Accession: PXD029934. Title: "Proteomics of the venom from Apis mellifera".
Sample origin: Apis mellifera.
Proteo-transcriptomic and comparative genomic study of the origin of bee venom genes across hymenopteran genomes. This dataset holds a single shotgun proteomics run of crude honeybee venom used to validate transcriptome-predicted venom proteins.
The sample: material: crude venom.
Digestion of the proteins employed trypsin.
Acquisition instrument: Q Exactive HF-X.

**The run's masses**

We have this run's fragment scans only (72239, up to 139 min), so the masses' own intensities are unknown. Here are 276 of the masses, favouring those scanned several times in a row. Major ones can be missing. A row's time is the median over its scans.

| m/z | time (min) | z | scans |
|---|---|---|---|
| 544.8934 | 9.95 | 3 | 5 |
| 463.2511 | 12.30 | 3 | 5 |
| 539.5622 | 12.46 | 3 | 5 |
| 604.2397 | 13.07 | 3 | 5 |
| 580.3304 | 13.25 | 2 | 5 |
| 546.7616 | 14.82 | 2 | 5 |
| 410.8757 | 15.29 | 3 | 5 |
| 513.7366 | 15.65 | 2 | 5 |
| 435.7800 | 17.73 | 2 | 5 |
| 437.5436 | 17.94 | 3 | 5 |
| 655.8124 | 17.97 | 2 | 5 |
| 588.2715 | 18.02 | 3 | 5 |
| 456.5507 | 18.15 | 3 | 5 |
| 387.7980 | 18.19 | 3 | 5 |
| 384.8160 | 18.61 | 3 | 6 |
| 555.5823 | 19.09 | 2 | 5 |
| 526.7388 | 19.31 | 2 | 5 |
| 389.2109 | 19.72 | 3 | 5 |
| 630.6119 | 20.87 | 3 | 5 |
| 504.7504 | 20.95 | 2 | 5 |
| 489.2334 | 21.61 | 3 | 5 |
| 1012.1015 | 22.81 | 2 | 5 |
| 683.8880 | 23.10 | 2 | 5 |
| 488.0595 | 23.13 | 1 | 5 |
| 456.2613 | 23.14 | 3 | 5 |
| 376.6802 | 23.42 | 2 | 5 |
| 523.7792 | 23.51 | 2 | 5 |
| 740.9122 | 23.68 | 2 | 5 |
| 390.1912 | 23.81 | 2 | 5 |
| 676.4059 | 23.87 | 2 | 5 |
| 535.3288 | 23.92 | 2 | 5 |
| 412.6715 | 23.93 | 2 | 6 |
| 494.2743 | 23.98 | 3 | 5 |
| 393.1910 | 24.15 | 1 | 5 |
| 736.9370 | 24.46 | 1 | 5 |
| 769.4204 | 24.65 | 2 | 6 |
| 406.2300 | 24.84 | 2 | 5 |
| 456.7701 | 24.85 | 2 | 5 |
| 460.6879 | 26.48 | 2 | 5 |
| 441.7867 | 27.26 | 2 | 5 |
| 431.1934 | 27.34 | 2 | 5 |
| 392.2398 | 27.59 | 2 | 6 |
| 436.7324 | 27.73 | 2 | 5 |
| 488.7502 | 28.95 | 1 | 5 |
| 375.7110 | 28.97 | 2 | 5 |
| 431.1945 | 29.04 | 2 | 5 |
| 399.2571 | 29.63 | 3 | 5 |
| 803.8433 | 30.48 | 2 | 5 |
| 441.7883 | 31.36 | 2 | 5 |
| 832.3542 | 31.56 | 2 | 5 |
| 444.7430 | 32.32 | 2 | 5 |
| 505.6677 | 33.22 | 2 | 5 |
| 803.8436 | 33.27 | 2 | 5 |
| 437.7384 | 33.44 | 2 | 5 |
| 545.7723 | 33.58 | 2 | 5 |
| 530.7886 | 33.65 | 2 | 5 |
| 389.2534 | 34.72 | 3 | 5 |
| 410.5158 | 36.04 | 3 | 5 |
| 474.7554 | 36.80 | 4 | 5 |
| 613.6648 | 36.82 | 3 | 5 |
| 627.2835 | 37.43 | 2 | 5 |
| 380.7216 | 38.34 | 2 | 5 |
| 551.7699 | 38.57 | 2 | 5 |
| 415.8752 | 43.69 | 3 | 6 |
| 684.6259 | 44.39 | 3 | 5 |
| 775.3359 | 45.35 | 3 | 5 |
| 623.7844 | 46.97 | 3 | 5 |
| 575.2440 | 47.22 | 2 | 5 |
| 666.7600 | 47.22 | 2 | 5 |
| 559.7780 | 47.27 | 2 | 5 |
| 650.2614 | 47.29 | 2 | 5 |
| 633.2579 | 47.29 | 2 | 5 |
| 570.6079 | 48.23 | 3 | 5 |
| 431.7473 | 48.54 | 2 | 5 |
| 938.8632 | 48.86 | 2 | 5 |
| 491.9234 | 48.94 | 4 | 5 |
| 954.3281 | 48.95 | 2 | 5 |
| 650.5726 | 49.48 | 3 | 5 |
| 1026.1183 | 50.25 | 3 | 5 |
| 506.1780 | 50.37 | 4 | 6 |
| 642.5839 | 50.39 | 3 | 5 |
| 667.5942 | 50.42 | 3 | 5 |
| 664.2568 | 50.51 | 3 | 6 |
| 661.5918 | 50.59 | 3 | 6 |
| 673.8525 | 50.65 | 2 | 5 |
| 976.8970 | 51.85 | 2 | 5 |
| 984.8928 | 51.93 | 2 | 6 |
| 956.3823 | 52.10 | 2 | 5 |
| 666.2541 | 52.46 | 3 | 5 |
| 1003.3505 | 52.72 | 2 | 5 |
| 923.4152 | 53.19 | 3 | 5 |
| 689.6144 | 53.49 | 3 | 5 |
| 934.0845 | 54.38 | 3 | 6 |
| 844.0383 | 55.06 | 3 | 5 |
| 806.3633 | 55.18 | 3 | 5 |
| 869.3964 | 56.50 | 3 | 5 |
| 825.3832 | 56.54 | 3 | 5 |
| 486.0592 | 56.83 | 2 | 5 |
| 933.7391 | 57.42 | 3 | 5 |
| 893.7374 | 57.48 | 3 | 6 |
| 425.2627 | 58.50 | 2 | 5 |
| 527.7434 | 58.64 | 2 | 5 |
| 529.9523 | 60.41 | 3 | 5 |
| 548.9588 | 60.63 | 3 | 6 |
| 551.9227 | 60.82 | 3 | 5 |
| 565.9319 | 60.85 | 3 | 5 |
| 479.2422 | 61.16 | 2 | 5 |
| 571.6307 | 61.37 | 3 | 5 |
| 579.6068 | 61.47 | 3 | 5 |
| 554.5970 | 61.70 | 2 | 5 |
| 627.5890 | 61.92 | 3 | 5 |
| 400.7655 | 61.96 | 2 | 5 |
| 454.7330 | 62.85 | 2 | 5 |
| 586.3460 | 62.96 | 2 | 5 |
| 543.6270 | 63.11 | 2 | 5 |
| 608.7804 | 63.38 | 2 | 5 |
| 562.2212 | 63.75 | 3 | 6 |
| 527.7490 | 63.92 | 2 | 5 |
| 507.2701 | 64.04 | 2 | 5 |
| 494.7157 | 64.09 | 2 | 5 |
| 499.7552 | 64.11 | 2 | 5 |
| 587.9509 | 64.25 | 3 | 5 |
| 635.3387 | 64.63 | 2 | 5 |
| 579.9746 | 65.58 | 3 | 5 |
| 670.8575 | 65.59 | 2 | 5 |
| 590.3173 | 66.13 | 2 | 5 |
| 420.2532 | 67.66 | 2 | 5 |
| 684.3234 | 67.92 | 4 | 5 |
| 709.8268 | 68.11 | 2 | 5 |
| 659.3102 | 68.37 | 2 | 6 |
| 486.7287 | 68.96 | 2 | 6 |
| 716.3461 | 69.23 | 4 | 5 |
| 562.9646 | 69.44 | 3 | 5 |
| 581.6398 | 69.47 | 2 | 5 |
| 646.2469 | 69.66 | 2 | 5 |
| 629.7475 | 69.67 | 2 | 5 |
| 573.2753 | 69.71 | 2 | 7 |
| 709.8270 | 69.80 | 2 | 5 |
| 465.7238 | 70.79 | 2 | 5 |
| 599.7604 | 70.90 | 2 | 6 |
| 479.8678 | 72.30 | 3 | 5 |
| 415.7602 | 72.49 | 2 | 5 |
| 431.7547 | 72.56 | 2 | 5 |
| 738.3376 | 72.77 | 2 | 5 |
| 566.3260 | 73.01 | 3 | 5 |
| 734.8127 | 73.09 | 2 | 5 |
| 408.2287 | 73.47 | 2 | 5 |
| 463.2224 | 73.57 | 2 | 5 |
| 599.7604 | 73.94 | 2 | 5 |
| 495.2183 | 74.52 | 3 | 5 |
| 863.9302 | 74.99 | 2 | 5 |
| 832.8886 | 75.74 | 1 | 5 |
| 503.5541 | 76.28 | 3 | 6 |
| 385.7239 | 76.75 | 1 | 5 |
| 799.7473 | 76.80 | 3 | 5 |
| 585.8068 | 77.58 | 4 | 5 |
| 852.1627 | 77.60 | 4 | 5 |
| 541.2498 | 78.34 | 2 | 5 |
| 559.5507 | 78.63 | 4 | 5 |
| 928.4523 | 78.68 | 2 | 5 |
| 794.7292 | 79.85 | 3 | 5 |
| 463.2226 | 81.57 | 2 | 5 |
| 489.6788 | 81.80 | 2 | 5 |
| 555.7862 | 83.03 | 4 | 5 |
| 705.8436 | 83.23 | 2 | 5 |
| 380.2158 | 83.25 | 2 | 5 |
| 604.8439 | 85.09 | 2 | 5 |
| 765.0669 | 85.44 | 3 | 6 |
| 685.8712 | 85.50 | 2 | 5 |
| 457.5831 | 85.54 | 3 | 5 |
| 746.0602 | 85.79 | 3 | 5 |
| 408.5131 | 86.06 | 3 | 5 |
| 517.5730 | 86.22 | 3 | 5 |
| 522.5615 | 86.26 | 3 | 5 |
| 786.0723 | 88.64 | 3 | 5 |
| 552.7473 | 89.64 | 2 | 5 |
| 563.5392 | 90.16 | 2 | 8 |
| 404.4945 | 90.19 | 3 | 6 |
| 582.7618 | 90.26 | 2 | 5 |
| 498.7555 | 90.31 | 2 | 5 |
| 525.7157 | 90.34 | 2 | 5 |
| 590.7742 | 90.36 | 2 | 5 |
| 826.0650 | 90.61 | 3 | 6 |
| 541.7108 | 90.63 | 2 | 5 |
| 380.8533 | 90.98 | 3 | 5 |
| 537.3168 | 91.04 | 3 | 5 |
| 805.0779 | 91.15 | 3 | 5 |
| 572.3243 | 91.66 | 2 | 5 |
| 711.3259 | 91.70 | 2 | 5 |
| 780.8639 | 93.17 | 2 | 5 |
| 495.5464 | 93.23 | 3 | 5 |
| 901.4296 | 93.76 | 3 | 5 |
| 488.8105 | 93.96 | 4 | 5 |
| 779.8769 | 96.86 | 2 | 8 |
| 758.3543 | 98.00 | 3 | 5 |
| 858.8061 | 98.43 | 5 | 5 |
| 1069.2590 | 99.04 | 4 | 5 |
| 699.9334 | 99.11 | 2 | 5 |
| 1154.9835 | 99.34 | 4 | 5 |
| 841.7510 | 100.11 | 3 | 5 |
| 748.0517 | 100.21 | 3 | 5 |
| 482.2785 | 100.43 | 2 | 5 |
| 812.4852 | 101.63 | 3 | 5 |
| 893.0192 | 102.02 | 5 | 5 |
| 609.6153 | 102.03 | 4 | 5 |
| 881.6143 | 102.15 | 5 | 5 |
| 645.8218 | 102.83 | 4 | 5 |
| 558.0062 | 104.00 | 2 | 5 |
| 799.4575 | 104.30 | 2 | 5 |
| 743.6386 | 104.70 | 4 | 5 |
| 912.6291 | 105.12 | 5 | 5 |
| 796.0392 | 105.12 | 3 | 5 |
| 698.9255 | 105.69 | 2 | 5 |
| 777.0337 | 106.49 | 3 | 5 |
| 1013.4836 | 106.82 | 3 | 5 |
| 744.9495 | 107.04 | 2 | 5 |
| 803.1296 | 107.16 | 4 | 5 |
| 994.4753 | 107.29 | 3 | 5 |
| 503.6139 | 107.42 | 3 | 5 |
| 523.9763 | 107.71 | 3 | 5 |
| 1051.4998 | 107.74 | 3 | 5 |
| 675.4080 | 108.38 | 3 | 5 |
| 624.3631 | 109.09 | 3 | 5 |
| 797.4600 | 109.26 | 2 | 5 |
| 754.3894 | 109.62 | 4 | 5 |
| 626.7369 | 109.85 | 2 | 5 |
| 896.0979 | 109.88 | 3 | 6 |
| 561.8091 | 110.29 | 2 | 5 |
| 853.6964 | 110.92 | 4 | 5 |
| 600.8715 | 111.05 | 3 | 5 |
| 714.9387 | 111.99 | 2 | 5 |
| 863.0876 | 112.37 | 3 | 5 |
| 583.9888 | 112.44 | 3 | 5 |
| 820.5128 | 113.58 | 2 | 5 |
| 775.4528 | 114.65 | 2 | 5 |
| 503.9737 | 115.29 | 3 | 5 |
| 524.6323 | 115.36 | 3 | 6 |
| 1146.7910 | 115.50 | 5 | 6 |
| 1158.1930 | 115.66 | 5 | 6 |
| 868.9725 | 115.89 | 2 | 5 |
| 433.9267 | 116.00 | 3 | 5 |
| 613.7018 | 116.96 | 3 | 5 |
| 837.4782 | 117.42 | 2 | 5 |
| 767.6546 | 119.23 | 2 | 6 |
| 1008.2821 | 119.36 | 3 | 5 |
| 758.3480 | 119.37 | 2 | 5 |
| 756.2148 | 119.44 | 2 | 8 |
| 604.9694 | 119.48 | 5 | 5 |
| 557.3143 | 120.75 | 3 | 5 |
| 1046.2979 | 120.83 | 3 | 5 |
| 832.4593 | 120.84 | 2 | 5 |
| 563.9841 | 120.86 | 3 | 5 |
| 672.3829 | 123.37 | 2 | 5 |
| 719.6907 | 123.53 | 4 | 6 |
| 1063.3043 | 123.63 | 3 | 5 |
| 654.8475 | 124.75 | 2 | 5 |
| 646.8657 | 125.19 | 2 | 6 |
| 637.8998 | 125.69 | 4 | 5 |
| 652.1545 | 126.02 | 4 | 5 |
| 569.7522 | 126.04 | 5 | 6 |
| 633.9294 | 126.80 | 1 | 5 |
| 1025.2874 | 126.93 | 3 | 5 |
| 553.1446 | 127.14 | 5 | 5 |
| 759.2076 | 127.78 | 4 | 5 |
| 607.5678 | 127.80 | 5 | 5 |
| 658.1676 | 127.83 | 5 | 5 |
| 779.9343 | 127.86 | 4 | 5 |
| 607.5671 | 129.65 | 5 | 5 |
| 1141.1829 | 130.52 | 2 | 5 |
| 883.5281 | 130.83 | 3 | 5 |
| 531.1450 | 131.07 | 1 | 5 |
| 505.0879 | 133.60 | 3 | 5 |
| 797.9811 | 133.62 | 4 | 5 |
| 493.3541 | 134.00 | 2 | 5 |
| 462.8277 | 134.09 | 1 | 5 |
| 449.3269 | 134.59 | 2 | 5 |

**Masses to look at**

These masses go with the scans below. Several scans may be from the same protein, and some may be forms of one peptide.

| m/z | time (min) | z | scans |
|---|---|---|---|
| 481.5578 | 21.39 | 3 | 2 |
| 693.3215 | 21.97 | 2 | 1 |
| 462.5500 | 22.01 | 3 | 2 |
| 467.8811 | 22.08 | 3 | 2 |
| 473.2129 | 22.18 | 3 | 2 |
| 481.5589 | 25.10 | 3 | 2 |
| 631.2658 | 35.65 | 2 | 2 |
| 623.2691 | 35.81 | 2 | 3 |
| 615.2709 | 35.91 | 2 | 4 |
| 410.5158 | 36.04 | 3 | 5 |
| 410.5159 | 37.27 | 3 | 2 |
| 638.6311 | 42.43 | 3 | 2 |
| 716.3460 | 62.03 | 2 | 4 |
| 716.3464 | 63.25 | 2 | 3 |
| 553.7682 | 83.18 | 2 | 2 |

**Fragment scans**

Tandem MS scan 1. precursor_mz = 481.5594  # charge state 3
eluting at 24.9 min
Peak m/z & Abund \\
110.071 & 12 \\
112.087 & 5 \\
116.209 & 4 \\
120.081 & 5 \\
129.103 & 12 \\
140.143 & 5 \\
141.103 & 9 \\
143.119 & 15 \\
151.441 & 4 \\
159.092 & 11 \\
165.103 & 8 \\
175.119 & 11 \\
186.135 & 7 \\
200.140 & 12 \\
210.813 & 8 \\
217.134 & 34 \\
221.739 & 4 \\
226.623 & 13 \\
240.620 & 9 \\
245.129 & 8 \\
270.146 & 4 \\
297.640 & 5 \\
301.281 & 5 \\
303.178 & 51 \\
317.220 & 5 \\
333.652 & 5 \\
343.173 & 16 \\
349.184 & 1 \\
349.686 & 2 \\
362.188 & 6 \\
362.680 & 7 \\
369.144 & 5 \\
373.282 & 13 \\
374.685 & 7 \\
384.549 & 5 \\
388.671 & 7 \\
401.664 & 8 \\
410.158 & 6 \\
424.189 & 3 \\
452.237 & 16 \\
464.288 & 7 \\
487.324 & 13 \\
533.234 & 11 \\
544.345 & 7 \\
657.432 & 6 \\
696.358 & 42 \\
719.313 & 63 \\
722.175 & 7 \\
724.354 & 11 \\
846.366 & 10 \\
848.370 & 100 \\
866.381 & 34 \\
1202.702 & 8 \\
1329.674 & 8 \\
Peptide call: [Carbamidomethyl]-REHPFWDDQR (low); else RE[Carbamidomethyl]HPFWDDQR (very low)
Peaks accounted for (best match): 110.071 (H immonium), 112.087 (R-NH3 immonium), 120.081 (F immonium), 159.092 (W immonium), 175.119 (y1), 186.135 (a1), 217.134 (int. PF-CO), 240.620 (b3^2), 245.129 (int. PF), 303.178 (y2), 343.173 (b2), 362.680 (b5^2), 452.237 (a3), 533.234 (y4), 696.358 (a5), 719.313 (y5), 724.354 (b5), 848.370 (y6-H2O), 866.381 (y6)

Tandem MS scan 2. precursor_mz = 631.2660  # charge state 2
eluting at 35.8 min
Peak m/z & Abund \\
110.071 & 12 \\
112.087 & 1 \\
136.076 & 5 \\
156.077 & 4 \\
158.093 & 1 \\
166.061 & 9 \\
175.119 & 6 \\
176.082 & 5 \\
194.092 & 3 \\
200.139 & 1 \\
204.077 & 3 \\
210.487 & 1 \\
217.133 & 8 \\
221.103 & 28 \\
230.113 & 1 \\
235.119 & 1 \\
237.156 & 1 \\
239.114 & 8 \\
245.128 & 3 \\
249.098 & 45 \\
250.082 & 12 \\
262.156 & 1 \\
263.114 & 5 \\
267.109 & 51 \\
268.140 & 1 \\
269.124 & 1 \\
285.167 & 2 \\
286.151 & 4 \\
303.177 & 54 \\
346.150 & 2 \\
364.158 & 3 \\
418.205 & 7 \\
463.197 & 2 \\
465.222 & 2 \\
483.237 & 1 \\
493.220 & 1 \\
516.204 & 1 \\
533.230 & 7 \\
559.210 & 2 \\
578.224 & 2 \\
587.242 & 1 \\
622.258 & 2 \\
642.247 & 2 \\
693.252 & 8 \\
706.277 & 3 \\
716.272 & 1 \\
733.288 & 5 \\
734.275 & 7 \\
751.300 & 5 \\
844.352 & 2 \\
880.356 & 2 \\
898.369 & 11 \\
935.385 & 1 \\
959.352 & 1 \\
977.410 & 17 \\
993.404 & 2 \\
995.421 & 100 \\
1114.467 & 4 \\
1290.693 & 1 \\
Peptide call: EHPFW[Dioxidation]DDQR (high)
Peaks accounted for: 110.071 (H immonium), 112.087 (R-NH3 immonium), 158.093 (y1-NH3), 175.119 (y1), 217.133 (int. PF-CO), 235.119 (int. HP), 239.114 (a2), 245.128 (int. PF), 249.098 (b2-H2O), 267.109 (b2), 285.167 (y2-H2O), 286.151 (y2-NH3), 303.177 (y2), 346.150 (b3-H2O), 364.158 (b3), 418.205 (y3), 463.197 (int. PFW[Dioxidation]), 493.220 (b4-H2O), 516.204 (y4-NH3), 533.230 (y4), 578.224 (int. PFW[Dioxidation]D), 622.258 (p-H2O^2), 693.252 (int. PFW[Dioxidation]DD), 733.288 (y5-H2O), 734.275 (y5-NH3), 751.300 (y5), 880.356 (y6-H2O), 898.369 (y6), 959.352 (b7), 977.410 (y7-H2O), 995.421 (y7), 1114.467 (y8-H2O)

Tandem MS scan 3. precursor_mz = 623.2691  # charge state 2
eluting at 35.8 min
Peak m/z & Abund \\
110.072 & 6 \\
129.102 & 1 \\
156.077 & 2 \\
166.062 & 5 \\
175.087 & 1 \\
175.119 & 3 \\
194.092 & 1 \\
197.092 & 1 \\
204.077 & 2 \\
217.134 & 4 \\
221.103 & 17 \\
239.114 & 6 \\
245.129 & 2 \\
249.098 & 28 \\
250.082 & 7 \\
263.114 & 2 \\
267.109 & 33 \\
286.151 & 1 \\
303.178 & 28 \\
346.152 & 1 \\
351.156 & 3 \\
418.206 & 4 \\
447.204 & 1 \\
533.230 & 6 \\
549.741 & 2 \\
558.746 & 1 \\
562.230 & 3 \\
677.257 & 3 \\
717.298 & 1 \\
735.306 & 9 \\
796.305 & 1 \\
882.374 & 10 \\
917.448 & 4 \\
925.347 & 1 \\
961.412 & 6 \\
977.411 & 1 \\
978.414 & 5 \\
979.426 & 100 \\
Compared with scan 2, the neutral mass is about 15.99 Da lighter. The peaks in common include scan 2's b2, y1, y2, y3 and y4. Moved by the same mass: that scan's y5 to 735.306, y6 to 882.374, y7 to 979.426.
Peptide call: EHPFW[Oxidation]DDQR (high)
Peaks accounted for: 110.072 (H immonium), 175.119 (y1), 217.134 (int. PF-CO), 239.114 (a2), 245.129 (int. PF), 249.098 (b2-H2O), 267.109 (b2), 286.151 (y2-NH3), 303.178 (y2), 346.152 (b3-H2O), 418.206 (y3), 447.204 (int. PFW[Oxidation]), 533.230 (y4), 549.741 (y8-H2O^2), 558.746 (y8^2), 562.230 (int. PFW[Oxidation]D), 677.257 (int. PFW[Oxidation]DD), 717.298 (y5-H2O), 735.306 (y5), 882.374 (y6), 925.347 (b7-H2O), 961.412 (y7-H2O), 979.426 (y7)

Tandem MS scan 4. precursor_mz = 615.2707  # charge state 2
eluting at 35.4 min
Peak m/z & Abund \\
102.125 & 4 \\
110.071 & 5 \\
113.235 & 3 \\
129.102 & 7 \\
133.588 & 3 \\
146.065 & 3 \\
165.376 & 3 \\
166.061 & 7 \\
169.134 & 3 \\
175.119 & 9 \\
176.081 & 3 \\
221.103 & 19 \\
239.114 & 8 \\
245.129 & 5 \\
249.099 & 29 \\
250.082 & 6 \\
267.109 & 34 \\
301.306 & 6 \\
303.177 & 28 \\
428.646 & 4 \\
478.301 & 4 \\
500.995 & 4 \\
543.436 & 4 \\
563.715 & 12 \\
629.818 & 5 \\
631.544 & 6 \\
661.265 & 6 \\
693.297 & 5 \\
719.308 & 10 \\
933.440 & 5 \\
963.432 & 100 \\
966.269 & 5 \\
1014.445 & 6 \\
Relative to scan 3, this peptide measures about 16.00 Da lighter. Recurring here: scan 3's b2, y1 and y2. Shifted by that mass: that scan's y5 to 719.308, y7 to 963.432.
Peptide call: EHPFWDDQR (high)
Peaks accounted for: 110.071 (H immonium), 175.119 (y1), 239.114 (a2), 245.129 (int. PF), 249.099 (b2-H2O), 267.109 (b2), 303.177 (y2), 661.265 (int. PFWDD), 719.308 (y5), 963.432 (y7)

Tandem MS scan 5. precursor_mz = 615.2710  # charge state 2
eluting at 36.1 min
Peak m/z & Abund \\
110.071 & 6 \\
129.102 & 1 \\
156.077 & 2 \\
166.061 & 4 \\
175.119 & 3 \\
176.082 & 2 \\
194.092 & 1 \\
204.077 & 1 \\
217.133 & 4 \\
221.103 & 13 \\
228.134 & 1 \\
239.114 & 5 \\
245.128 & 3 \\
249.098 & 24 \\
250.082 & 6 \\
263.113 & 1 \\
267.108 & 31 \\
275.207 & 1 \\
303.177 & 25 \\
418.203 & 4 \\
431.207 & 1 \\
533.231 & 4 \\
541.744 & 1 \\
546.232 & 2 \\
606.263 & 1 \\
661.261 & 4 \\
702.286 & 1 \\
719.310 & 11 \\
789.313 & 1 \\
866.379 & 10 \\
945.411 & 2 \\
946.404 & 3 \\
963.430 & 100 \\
The same precursor as scan 4. Shared peaks include scan 4's b2, y1, y2, y5 and y7.
Peptide call: EHPFWDDQR (very high)
Peaks accounted for: 110.071 (H immonium), 175.119 (y1), 217.133 (int. PF-CO), 239.114 (a2), 245.128 (int. PF), 249.098 (b2-H2O), 267.108 (b2), 303.177 (y2), 418.203 (y3), 431.207 (int. PFW), 533.231 (y4), 541.744 (y8-H2O^2), 546.232 (int. PFWD), 606.263 (p-H2O^2), 661.261 (int. PFWDD), 702.286 (y5-NH3), 719.310 (y5), 866.379 (y6), 945.411 (y7-H2O), 946.404 (y7-NH3), 963.430 (y7)

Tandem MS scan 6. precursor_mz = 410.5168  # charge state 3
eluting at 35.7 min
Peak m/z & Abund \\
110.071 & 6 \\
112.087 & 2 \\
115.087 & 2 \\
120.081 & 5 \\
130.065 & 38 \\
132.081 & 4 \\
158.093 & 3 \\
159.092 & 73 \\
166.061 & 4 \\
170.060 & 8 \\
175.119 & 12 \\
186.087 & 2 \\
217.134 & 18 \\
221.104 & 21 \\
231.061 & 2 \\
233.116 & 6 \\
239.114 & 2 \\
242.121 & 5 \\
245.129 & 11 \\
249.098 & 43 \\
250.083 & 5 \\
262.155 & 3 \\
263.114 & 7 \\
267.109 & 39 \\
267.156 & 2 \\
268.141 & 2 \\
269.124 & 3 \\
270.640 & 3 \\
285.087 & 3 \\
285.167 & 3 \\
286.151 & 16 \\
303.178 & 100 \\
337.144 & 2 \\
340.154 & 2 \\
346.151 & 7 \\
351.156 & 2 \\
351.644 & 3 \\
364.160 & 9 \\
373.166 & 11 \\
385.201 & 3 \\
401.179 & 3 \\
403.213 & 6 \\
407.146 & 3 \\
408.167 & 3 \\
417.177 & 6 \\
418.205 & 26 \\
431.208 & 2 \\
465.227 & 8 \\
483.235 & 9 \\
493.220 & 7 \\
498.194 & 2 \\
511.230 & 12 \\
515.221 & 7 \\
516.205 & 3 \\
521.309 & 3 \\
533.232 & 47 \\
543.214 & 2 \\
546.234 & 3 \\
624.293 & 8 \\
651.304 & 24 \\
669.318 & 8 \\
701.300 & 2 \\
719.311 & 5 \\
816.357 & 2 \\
Same neutral mass as scan 5, at another charge and at about the same time. Shared peaks include that scan's b2, y1, y2, y3, y4 and y5.
Peptide call: EHPFWDDQR (very high)
Peaks accounted for: 110.071 (H immonium), 112.087 (R-NH3 immonium), 120.081 (F immonium), 158.093 (y1-NH3), 159.092 (W immonium), 175.119 (y1), 217.134 (int. PF-CO), 231.061 (int. DD), 239.114 (a2), 245.129 (int. PF), 249.098 (b2-H2O), 267.109 (b2), 285.167 (y2-H2O), 286.151 (y2-NH3), 303.178 (y2), 340.154 (b5-H2O^2), 346.151 (b3-H2O), 351.156 (y5-H2O^2), 351.644 (y5-NH3^2), 364.160 (b3), 401.179 (y3-NH3), 418.205 (y3), 431.208 (int. PFW), 483.235 (a4), 493.220 (b4-H2O), 511.230 (b4), 515.221 (y4-H2O), 516.205 (y4-NH3), 533.232 (y4), 546.234 (int. PFWD), 701.300 (y5-H2O), 719.311 (y5)

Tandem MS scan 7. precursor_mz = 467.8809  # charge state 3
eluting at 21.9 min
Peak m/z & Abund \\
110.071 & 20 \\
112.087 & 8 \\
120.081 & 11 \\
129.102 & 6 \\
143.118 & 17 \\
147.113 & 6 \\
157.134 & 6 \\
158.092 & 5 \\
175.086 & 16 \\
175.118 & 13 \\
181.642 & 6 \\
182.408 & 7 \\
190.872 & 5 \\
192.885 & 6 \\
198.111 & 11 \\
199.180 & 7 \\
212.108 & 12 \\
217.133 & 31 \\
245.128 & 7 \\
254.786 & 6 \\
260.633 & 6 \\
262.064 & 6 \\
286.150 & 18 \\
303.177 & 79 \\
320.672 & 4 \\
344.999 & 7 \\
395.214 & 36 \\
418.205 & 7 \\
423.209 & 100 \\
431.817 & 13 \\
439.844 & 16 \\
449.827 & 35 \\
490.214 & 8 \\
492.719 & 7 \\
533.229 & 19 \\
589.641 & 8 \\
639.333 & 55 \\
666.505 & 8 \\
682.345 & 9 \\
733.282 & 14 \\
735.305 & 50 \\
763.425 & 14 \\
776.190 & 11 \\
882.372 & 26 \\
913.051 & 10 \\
Relative to scan 3, this peptide measures about 156.10 Da heavier. The peaks in common include that scan's y1, y2, y3, y4, y5 and y6. Shifted by that mass: that scan's b2 to 423.209 (b3 here).
Peptide call: REHPFW[Oxidation]DDQR (high)
Peaks accounted for: 110.071 (H immonium), 112.087 (R-NH3 immonium), 120.081 (F immonium), 158.092 (y1-NH3), 175.118 (y1), 212.108 (b3^2), 217.133 (int. PF-CO), 245.128 (int. PF), 260.633 (b4^2), 286.150 (b2), 303.177 (y2), 395.214 (a3), 418.205 (y3), 423.209 (b3), 490.214 (y7^2), 492.719 (b7^2), 533.229 (y4), 735.305 (y5), 882.372 (y6)

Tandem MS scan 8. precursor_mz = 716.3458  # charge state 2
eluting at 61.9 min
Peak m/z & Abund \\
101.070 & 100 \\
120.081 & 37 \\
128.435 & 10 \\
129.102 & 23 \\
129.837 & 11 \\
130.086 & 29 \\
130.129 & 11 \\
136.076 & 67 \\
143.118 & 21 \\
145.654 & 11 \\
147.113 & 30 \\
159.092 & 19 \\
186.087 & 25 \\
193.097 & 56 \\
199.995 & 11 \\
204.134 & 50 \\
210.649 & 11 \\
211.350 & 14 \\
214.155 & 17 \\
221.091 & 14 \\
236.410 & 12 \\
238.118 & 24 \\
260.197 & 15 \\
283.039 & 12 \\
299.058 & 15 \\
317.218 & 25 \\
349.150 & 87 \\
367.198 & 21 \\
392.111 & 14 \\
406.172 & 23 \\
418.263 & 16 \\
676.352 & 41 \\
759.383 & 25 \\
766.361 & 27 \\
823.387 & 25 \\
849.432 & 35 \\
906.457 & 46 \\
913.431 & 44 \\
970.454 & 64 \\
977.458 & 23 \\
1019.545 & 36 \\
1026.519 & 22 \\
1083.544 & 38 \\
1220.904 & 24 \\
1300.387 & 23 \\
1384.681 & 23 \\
Peptide call: YGQLFM[Oxidation]EE[Carbamidomethyl]TLK (very low); else YGQLFM[Oxidation]E[Carbamidomethyl]ETLK (very low)
Peaks accounted for (best match): 101.070 (Q immonium), 120.081 (F immonium), 129.102 (y1-H2O), 130.086 (y1-NH3), 136.076 (Y immonium), 147.113 (y1), 193.097 (a2), 221.091 (b2), 260.197 (y2), 349.150 (b3), 676.352 (y5), 823.387 (y6), 906.457 (y7-CH4SO), 970.454 (y7), 1019.545 (y8-CH4SO), 1083.544 (y8)

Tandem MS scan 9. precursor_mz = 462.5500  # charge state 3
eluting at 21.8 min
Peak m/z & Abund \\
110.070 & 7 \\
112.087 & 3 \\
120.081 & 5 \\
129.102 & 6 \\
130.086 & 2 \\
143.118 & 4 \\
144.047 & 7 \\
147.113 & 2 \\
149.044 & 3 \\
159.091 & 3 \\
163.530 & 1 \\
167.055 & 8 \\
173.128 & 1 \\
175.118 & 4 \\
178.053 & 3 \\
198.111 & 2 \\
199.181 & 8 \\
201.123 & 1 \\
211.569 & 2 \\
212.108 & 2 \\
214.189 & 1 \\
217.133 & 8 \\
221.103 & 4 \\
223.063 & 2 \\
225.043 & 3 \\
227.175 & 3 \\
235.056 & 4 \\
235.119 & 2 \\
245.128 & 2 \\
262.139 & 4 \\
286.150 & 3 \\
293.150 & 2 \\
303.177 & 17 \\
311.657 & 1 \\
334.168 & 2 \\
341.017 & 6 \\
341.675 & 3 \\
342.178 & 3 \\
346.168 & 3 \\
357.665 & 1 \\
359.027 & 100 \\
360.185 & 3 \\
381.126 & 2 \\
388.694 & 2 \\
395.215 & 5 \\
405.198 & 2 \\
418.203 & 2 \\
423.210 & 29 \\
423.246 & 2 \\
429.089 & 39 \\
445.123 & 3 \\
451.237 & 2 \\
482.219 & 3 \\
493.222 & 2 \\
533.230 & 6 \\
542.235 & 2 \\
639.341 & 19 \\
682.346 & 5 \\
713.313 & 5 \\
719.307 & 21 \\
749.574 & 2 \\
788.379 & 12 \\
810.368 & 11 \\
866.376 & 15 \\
Compared with scan 7, the neutral mass is about 15.99 Da lighter. The peaks in common include that scan's b2, b3, b3^2, y1, y2, y3 and y4. Moved by the same mass, divided by the ion's charge: that scan's y5 to 719.307, y6 to 866.376, y7^2 to 482.219.
Peptide call: REHPFWDDQR (very high)
Peaks accounted for: 110.070 (H immonium), 112.087 (R-NH3 immonium), 120.081 (F immonium), 159.091 (W immonium), 175.118 (y1), 212.108 (b3^2), 286.150 (b2), 303.177 (y2), 334.168 (b5^2), 395.215 (a3), 405.198 (b3-H2O), 418.203 (y3), 423.210 (b3), 482.219 (y7^2), 533.230 (y4), 542.235 (b8^2), 719.307 (y5), 866.376 (y6)

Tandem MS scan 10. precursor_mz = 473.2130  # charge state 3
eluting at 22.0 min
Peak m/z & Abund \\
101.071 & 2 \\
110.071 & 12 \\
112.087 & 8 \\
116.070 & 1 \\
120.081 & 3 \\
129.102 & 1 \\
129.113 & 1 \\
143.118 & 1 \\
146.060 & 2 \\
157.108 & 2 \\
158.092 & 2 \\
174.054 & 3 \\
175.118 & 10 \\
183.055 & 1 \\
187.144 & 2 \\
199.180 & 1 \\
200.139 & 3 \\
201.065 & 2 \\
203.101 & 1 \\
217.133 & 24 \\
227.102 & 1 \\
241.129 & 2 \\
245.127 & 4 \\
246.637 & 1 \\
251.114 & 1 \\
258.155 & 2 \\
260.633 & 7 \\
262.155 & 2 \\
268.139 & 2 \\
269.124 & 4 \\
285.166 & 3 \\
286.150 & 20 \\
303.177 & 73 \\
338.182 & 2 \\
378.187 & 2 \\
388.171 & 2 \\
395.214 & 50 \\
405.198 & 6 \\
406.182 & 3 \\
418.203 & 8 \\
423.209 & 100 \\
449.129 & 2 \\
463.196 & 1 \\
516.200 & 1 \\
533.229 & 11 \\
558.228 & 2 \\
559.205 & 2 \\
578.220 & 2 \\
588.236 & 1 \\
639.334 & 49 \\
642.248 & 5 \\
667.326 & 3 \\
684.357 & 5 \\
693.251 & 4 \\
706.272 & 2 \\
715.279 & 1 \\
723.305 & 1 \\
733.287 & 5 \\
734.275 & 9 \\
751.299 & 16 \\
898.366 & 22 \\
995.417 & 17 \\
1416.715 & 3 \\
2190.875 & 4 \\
Relative to scan 9, this peptide measures about 31.99 Da heavier. The peaks in common include scan 9's b2, b3, y1, y2, y3 and y4. Shifted by that mass, divided by the ion's charge: that scan's b8^2 to 558.228, y5 to 751.299, y6 to 898.366.
Peptide call: REHPFW[Dioxidation]DDQR (high)
Peaks accounted for: 101.071 (Q immonium), 110.071 (H immonium), 112.087 (R-NH3 immonium), 120.081 (F immonium), 129.113 (a1), 157.108 (y1-H2O), 158.092 (y1-NH3), 175.118 (y1), 203.101 (b3-H2O^2), 217.133 (int. PF-CO), 245.127 (int. PF), 258.155 (a2), 260.633 (b4^2), 268.139 (b2-H2O), 269.124 (b2-NH3), 285.166 (y2-H2O), 286.150 (b2), 303.177 (y2), 395.214 (a3), 405.198 (b3-H2O), 406.182 (b3-NH3), 418.203 (y3), 423.209 (b3), 449.129 (int. W[Dioxidation]DD), 463.196 (int. PFW[Dioxidation]), 516.200 (y4-NH3), 533.229 (y4), 558.228 (b8^2), 578.220 (int. PFW[Dioxidation]D), 639.334 (a5), 667.326 (b5), 693.251 (int. PFW[Dioxidation]DD), 733.287 (y5-H2O), 734.275 (y5-NH3), 751.299 (y5), 898.366 (y6), 995.417 (y7)

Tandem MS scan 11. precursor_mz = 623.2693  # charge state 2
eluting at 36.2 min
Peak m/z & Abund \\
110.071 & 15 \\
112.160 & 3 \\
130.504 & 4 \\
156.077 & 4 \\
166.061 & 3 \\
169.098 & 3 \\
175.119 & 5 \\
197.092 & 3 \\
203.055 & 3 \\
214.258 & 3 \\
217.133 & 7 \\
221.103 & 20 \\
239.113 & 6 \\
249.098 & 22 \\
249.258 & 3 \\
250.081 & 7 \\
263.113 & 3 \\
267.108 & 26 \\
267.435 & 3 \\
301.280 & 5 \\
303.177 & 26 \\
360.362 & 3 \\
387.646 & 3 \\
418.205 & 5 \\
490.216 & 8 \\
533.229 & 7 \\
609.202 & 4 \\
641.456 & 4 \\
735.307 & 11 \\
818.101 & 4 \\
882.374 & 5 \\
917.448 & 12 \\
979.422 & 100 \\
Same precursor as scan 3 and at about the same time. Recurring here: that scan's b2, y1, y2, y3, y4, y5, y6 and y7.
Peptide call: EHPFW[Oxidation]DDQR (high)
Peaks accounted for: 110.071 (H immonium), 175.119 (y1), 239.113 (a2), 249.098 (b2-H2O), 267.108 (b2), 303.177 (y2), 418.205 (y3), 490.216 (y7^2), 533.229 (y4), 735.307 (y5), 882.374 (y6), 979.422 (y7)

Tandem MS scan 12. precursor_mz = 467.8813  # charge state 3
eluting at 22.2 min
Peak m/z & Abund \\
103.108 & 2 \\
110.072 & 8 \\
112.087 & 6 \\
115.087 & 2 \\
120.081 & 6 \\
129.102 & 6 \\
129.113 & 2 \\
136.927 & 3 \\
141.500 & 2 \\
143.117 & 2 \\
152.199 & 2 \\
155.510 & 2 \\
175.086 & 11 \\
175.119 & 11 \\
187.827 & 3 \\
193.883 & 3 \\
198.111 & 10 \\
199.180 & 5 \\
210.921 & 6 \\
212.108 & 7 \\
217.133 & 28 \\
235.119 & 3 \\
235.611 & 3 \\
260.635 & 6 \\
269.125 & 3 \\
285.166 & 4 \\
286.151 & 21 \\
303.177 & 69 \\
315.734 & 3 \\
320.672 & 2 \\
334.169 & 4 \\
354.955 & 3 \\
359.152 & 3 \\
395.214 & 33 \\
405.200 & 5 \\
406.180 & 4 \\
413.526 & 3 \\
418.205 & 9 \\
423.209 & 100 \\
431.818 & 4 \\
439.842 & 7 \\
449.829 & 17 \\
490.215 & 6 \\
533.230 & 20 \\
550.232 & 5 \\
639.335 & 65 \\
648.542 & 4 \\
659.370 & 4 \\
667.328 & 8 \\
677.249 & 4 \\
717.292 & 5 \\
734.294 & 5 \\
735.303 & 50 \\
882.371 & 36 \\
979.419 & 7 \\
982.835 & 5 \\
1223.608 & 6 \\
The same precursor as scan 7 and at about the same time. Shared peaks include scan 7's b4^2, y1, y2, y3, y4, y5, y6 and y7^2.
Peptide call: REHPFW[Oxidation]DDQR (high)
Peaks accounted for: 110.072 (H immonium), 112.087 (R-NH3 immonium), 120.081 (F immonium), 129.113 (a1), 175.119 (y1), 212.108 (b3^2), 235.119 (int. HP), 260.635 (b4^2), 269.125 (b2-NH3), 285.166 (y2-H2O), 286.151 (b2), 303.177 (y2), 334.169 (b5^2), 359.152 (y5-H2O^2), 395.214 (a3), 405.200 (b3-H2O), 406.180 (b3-NH3), 418.205 (y3), 423.209 (b3), 490.215 (y7^2), 533.230 (y4), 550.232 (b8^2), 639.335 (a5), 667.328 (b5), 717.292 (y5-H2O), 735.303 (y5), 882.371 (y6), 979.419 (y7)

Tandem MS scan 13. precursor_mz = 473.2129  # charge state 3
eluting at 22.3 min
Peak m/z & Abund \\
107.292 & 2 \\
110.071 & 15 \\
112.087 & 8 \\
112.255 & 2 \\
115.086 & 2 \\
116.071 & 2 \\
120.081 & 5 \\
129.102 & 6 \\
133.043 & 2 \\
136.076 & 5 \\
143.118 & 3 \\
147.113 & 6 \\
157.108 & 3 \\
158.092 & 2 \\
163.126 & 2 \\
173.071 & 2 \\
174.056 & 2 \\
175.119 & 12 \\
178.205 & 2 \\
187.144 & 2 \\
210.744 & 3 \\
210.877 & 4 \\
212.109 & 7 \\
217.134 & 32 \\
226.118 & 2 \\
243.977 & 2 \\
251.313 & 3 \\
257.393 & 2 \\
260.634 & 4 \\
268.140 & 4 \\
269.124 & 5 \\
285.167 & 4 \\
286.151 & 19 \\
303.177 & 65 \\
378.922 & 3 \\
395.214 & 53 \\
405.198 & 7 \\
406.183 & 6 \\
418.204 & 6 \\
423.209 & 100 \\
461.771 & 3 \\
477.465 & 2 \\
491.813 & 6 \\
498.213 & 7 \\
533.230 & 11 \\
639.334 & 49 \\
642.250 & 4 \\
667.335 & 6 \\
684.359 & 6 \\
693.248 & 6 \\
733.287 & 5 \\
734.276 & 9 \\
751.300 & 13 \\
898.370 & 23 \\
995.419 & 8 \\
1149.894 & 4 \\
The same precursor as scan 10 and at about the same time. Shared peaks include scan 10's b5, y1, y2, y3, y4, y5, y6 and y7.
Peptide call: REHPFW[Dioxidation]DDQR (high)
Peaks accounted for: 110.071 (H immonium), 112.087 (R-NH3 immonium), 120.081 (F immonium), 157.108 (y1-H2O), 158.092 (y1-NH3), 175.119 (y1), 212.109 (b3^2), 260.634 (b4^2), 268.140 (b2-H2O), 269.124 (b2-NH3), 285.167 (y2-H2O), 286.151 (b2), 303.177 (y2), 395.214 (a3), 405.198 (b3-H2O), 406.183 (b3-NH3), 418.204 (y3), 423.209 (b3), 498.213 (y7^2), 533.230 (y4), 639.334 (a5), 667.335 (b5), 693.248 (int. PFW[Dioxidation]DD), 733.287 (y5-H2O), 734.276 (y5-NH3), 751.300 (y5), 898.370 (y6), 995.419 (y7)

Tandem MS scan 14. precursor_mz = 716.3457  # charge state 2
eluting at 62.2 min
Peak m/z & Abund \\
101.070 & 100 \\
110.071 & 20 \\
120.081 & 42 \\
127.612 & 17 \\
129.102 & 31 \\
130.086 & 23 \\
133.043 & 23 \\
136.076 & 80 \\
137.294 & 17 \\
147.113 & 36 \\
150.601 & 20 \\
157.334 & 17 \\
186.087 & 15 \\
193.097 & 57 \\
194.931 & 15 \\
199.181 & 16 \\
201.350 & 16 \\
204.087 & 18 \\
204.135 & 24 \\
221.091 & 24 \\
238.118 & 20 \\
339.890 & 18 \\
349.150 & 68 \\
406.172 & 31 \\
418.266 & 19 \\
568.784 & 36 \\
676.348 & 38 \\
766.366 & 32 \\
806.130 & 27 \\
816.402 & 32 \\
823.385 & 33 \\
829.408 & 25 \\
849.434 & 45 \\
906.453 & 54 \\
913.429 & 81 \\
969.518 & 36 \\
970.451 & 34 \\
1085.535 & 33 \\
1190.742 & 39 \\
Peptide call: YGQLFM[Oxidation]EE[Carbamidomethyl]TLK (very low); else YGQLFM[Oxidation]E[Carbamidomethyl]ETLK (very low)
Peaks accounted for (best match): 101.070 (Q immonium), 120.081 (F immonium), 129.102 (y1-H2O), 130.086 (y1-NH3), 136.076 (Y immonium), 147.113 (y1), 193.097 (a2), 221.091 (b2), 349.150 (b3), 676.348 (y5), 823.385 (y6), 906.453 (y7-CH4SO), 970.451 (y7)

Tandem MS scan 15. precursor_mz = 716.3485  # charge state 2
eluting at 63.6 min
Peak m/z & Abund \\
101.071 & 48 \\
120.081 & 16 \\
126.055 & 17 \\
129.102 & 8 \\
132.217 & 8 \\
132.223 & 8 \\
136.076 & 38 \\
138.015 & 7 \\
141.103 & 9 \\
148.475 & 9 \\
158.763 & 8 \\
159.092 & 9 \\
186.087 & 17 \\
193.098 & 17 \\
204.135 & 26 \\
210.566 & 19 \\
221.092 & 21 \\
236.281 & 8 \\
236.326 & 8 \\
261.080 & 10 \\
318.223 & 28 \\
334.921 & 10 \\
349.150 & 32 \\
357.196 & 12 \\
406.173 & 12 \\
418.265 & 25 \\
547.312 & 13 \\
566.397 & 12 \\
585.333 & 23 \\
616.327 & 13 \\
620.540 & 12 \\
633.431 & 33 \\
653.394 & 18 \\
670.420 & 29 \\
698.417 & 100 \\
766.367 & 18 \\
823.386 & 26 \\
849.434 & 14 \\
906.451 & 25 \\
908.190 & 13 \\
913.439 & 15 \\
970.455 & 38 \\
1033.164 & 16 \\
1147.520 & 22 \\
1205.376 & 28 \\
Peptide call: unknown

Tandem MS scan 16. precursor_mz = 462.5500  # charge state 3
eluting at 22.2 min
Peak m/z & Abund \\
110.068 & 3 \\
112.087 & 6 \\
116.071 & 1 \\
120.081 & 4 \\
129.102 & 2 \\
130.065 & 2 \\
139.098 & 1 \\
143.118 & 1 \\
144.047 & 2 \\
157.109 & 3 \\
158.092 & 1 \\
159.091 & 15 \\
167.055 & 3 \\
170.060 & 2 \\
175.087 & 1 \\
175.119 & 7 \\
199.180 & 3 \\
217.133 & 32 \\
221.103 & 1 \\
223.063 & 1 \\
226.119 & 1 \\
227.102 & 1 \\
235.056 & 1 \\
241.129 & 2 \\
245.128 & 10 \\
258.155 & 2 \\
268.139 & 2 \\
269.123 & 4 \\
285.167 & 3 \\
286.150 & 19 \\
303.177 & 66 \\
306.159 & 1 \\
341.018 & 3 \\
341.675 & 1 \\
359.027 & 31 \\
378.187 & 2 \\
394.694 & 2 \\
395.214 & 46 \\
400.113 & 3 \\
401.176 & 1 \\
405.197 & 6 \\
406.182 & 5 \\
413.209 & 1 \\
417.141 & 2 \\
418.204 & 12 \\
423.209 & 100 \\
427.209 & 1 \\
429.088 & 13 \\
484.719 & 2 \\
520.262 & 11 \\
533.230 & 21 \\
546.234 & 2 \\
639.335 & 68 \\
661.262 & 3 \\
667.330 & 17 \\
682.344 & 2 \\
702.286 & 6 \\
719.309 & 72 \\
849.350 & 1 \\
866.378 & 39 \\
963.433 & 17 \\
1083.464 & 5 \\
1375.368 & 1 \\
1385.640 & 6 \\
The same precursor as scan 9 and at about the same time. Shared peaks include scan 9's b2, b3, y1, y2, y3, y4, y5 and y6.
Peptide call: REHPFWDDQR (very high)
Peaks accounted for: 112.087 (R-NH3 immonium), 120.081 (F immonium), 157.109 (y1-H2O), 158.092 (y1-NH3), 159.091 (W immonium), 175.119 (y1), 217.133 (int. PF-CO), 245.128 (int. PF), 258.155 (a2), 268.139 (b2-H2O), 269.123 (b2-NH3), 285.167 (y2-H2O), 286.150 (b2), 303.177 (y2), 395.214 (a3), 401.176 (y3-NH3), 405.197 (b3-H2O), 406.182 (b3-NH3), 417.141 (int. WDD), 418.204 (y3), 423.209 (b3), 427.209 (b6^2), 484.719 (b7^2), 520.262 (b4), 533.230 (y4), 546.234 (int. PFWD), 639.335 (a5), 661.262 (int. PFWDD), 667.330 (b5), 702.286 (y5-NH3), 719.309 (y5), 849.350 (y6-NH3), 866.378 (y6), 963.433 (y7), 1083.464 (b8), 1385.640 (p)

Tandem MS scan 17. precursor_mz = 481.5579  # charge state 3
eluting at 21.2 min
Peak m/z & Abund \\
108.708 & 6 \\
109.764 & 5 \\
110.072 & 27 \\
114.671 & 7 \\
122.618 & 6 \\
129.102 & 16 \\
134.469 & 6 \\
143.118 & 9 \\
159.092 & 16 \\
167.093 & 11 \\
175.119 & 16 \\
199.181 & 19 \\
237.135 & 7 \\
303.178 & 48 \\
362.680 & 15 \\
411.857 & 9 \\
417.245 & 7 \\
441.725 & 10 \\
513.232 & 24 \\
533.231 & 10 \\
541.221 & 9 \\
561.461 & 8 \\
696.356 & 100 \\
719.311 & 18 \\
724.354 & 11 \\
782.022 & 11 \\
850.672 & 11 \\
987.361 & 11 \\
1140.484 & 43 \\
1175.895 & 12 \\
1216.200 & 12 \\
Peptide call: [Carbamidomethyl]-REHPFWDDQR (very low); else REH[Carbamidomethyl]PFWDDQR (very low); else RE[Carbamidomethyl]HPFWDDQR (very low)
Peaks accounted for (best match): 110.072 (H immonium), 159.092 (W immonium), 175.119 (y1), 303.178 (y2), 362.680 (b5^2), 513.232 (b7^2), 533.231 (y4), 696.356 (a5), 719.311 (y5), 724.354 (b5), 1140.484 (b8)

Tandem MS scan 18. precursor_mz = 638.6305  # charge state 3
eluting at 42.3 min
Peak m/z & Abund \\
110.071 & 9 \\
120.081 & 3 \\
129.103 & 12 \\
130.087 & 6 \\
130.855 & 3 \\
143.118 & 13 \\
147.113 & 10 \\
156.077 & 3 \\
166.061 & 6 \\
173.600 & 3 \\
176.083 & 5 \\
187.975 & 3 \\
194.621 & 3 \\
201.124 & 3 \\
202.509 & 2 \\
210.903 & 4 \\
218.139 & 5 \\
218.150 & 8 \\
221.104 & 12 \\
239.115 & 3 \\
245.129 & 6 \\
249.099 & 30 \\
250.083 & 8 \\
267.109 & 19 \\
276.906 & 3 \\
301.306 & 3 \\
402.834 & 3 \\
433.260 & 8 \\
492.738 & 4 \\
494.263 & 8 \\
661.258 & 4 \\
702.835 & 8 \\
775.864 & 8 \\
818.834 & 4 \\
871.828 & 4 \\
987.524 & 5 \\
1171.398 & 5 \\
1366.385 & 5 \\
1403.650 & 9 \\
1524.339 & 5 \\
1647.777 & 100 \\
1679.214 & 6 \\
Relative to scan 6, the neutral mass is about 684.34 Da heavier. The peaks in common include scan 6's b2. Shifted by that mass: that scan's y2 to 987.524 (y8 here), y5 to 1403.650 (y11 here).
Peptide call: EHPFWDDQRVEQEAK (high)
Peaks accounted for: 110.071 (H immonium), 120.081 (F immonium), 129.103 (y1-H2O), 130.087 (y1-NH3), 147.113 (y1), 201.124 (y2-NH3), 218.150 (y2), 239.115 (a2), 245.129 (int. PF), 249.099 (b2-H2O), 267.109 (b2), 494.263 (y8^2), 661.258 (int. PFWDD), 775.864 (y12^2), 987.524 (y8), 1403.650 (y11), 1647.777 (y13)

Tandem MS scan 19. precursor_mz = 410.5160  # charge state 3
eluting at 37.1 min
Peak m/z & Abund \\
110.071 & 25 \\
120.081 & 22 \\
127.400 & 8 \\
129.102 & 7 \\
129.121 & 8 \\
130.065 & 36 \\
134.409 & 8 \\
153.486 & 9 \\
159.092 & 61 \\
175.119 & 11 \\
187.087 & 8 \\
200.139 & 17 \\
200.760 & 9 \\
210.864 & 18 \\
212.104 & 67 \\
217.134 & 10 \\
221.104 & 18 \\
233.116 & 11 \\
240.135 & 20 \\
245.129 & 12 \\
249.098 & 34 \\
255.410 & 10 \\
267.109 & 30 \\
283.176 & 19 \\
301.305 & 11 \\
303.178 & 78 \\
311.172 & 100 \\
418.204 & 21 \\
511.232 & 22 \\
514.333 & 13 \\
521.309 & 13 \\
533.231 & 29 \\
The same neutral mass as scan 4, in a different charge state, but 2 min later. Recurring here: that scan's b2, y1 and y2.
Peptide call: EHPFWDDQR (very high)
Peaks accounted for: 110.071 (H immonium), 120.081 (F immonium), 159.092 (W immonium), 175.119 (y1), 217.134 (int. PF-CO), 245.129 (int. PF), 249.098 (b2-H2O), 267.109 (b2), 303.178 (y2), 418.204 (y3), 511.232 (b4), 533.231 (y4)

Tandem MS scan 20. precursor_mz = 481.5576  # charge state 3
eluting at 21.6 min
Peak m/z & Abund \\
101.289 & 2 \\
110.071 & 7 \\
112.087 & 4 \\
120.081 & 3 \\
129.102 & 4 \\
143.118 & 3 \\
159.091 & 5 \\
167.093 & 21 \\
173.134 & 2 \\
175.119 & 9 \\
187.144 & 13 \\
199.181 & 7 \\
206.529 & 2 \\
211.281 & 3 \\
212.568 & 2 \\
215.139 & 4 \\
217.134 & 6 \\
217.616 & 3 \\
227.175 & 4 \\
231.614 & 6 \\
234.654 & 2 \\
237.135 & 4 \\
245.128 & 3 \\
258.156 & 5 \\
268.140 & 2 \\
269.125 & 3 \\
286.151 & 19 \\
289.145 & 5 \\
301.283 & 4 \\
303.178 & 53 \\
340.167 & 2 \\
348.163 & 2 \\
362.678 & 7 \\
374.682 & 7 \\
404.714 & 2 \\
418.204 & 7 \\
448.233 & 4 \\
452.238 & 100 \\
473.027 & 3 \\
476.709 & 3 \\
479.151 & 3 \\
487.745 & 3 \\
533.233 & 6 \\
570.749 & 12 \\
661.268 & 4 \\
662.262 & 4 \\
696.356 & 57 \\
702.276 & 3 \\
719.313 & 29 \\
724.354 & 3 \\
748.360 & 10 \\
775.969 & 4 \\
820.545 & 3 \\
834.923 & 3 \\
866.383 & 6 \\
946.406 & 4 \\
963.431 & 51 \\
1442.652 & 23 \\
Against scan 9, this peptide measures about 57.02 Da heavier. Shared peaks include that scan's b2, y1, y2, y3, y4, y5 and y6. Moved by the same mass, divided by the ion's charge: scan 9's b5^2 to 362.678, b8^2 to 570.749.
Peptide call: REH[Carbamidomethyl]PFWDDQR (moderate); else [Carbamidomethyl]-REHPFWDDQR (very low)
Peaks accounted for (best match): 110.071 (H immonium), 112.087 (R-NH3 immonium), 120.081 (F immonium), 159.091 (W immonium), 175.119 (y1), 217.134 (int. PF-CO), 231.614 (b3-H2O^2), 245.128 (int. PF), 258.156 (a2), 268.140 (b2-H2O), 269.125 (b2-NH3), 286.151 (b2), 289.145 (b4^2), 303.178 (y2), 362.678 (b5^2), 418.204 (y3), 452.238 (a3), 533.233 (y4), 570.749 (b8^2), 696.356 (a5), 719.313 (y5), 724.354 (b5), 866.383 (y6), 946.406 (y7-NH3), 963.431 (y7), 1442.652 (p)

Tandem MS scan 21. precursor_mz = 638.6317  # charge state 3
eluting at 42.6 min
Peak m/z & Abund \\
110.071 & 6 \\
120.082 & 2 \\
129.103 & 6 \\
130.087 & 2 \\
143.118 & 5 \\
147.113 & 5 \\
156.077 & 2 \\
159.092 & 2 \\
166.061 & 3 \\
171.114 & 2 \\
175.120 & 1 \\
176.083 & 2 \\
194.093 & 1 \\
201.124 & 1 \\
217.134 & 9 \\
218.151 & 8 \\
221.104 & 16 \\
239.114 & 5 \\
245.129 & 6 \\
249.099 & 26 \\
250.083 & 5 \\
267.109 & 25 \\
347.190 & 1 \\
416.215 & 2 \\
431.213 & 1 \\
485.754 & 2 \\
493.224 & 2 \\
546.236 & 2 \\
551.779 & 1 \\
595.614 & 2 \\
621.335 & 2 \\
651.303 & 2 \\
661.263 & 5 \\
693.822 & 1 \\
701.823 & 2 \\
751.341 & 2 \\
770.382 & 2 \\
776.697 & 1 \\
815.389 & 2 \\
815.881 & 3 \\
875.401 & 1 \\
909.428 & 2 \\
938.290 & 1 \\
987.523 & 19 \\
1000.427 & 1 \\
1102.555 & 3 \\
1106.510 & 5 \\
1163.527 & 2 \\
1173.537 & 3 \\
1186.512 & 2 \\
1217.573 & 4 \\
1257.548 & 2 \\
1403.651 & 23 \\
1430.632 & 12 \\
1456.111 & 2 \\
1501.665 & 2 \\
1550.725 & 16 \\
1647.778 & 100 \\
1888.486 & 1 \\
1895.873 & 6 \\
Same precursor as scan 18 and at about the same time. Shared peaks include scan 18's b2, y1, y2, y8, y11 and y13.
Peptide call: EHPFWDDQRVEQEAK (very high)
Peaks accounted for: 110.071 (H immonium), 120.082 (F immonium), 129.103 (y1-H2O), 130.087 (y1-NH3), 147.113 (y1), 159.092 (W immonium), 201.124 (y2-NH3), 217.134 (int. PF-CO), 218.151 (y2), 239.114 (a2), 245.129 (int. PF), 249.099 (b2-H2O), 267.109 (b2), 347.190 (y3), 485.754 (y8-NH3^2), 493.224 (b4-H2O), 546.236 (int. PFWD), 551.779 (y9^2), 595.614 (y14^3), 661.263 (int. PFWDD), 693.822 (y11-NH3^2), 815.389 (y13-H2O^2), 815.881 (y13-NH3^2), 987.523 (y8), 1102.555 (y9), 1217.573 (y10), 1403.651 (y11), 1550.725 (y12), 1647.778 (y13)

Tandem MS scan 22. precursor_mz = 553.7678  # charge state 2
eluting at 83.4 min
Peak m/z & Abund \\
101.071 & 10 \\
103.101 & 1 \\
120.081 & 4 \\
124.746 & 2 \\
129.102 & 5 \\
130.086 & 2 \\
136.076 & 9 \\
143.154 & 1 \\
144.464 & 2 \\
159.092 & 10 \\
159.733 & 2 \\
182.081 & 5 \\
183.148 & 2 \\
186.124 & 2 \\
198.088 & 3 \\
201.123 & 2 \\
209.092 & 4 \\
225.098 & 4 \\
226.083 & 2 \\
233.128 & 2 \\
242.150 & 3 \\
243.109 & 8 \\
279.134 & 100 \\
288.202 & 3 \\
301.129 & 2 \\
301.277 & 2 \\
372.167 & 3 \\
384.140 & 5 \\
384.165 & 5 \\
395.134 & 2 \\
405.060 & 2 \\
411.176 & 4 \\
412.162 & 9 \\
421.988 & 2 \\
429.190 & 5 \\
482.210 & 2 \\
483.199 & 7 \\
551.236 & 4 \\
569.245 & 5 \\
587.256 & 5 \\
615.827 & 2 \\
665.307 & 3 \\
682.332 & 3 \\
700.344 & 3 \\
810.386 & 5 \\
Peptide call: QNWASLQPY (very high)
Peaks accounted for: 101.071 (a1), 136.076 (Y immonium), 159.092 (W immonium), 182.081 (y1), 201.123 (int. SL), 225.098 (b2-H2O), 226.083 (b2-NH3), 242.150 (int. LQ), 243.109 (b2), 279.134 (y2), 301.129 (int. NW), 372.167 (int. NWA), 411.176 (b3-H2O), 412.162 (b3-NH3), 429.190 (b3), 482.210 (b4-H2O), 483.199 (b4-NH3), 569.245 (b5-H2O), 587.256 (b5), 682.332 (b6-H2O), 700.344 (b6), 810.386 (b7-H2O)

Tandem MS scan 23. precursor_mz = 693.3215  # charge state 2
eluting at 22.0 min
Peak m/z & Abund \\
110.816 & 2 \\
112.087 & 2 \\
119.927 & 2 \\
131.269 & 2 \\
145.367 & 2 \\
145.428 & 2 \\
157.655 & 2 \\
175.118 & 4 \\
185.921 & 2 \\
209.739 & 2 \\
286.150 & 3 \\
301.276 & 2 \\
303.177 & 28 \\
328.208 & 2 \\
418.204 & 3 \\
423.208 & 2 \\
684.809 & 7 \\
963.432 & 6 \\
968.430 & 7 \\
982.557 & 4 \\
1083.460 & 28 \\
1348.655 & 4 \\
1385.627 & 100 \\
Same neutral mass as scan 9, in a different charge state and at about the same time. Shared peaks include that scan's b2, b3, y1, y2 and y3.
Peptide call: REHPFWDDQR (very high)
Peaks accounted for: 112.087 (R-NH3 immonium), 175.118 (y1), 286.150 (b2), 303.177 (y2), 418.204 (y3), 423.208 (b3), 684.809 (p-NH3^2), 963.432 (y7), 968.430 (b7), 1083.460 (b8), 1385.627 (p)

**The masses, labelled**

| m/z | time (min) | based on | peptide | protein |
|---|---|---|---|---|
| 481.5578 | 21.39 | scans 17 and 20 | REH[Carbamidomethyl]PFWDDQR (uncertain) | Hyaluronidase (Q08169), if the peptide is right |
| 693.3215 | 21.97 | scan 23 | REHPFWDDQR | Hyaluronidase (Q08169) |
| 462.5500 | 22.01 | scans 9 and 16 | REHPFWDDQR | Hyaluronidase (Q08169) |
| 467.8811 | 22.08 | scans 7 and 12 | REHPFW[Oxidation]DDQR | Hyaluronidase (Q08169) |
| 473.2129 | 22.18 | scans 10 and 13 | REHPFW[Dioxidation]DDQR | Hyaluronidase (Q08169) |
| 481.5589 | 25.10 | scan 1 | [Carbamidomethyl]-REHPFWDDQR (only a guess) | Hyaluronidase (Q08169), if the peptide is right |
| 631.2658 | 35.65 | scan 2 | EHPFW[Dioxidation]DDQR | Hyaluronidase (Q08169) |
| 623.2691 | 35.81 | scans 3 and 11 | EHPFW[Oxidation]DDQR | Hyaluronidase (Q08169) |
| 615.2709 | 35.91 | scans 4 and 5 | EHPFWDDQR | Hyaluronidase (Q08169) |
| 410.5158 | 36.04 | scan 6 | EHPFWDDQR | Hyaluronidase (Q08169) |
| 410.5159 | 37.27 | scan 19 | EHPFWDDQR | Hyaluronidase (Q08169) |
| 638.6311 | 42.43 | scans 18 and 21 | EHPFWDDQRVEQEAK | Hyaluronidase (Q08169) |
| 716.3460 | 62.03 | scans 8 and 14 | YGQLFM[Oxidation]EE[Carbamidomethyl]TLK (only a guess) | Hyaluronidase (Q08169), if the peptide is right |
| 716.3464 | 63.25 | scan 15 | unknown | - |
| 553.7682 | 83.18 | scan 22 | QNWASLQPY | Hyaluronidase (Q08169) |

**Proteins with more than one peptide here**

- Scans 2, 3, 4, 5, 6, 7, 9, 10, 11, 12, 13, 16, 18, 19, 21, 22 and 23: 4 peptides of Hyaluronidase (Q08169). These scans cover residues 153-161 and 171-186 of its 382 residues. Scans 1, 8, 14, 17 and 20 may belong here too.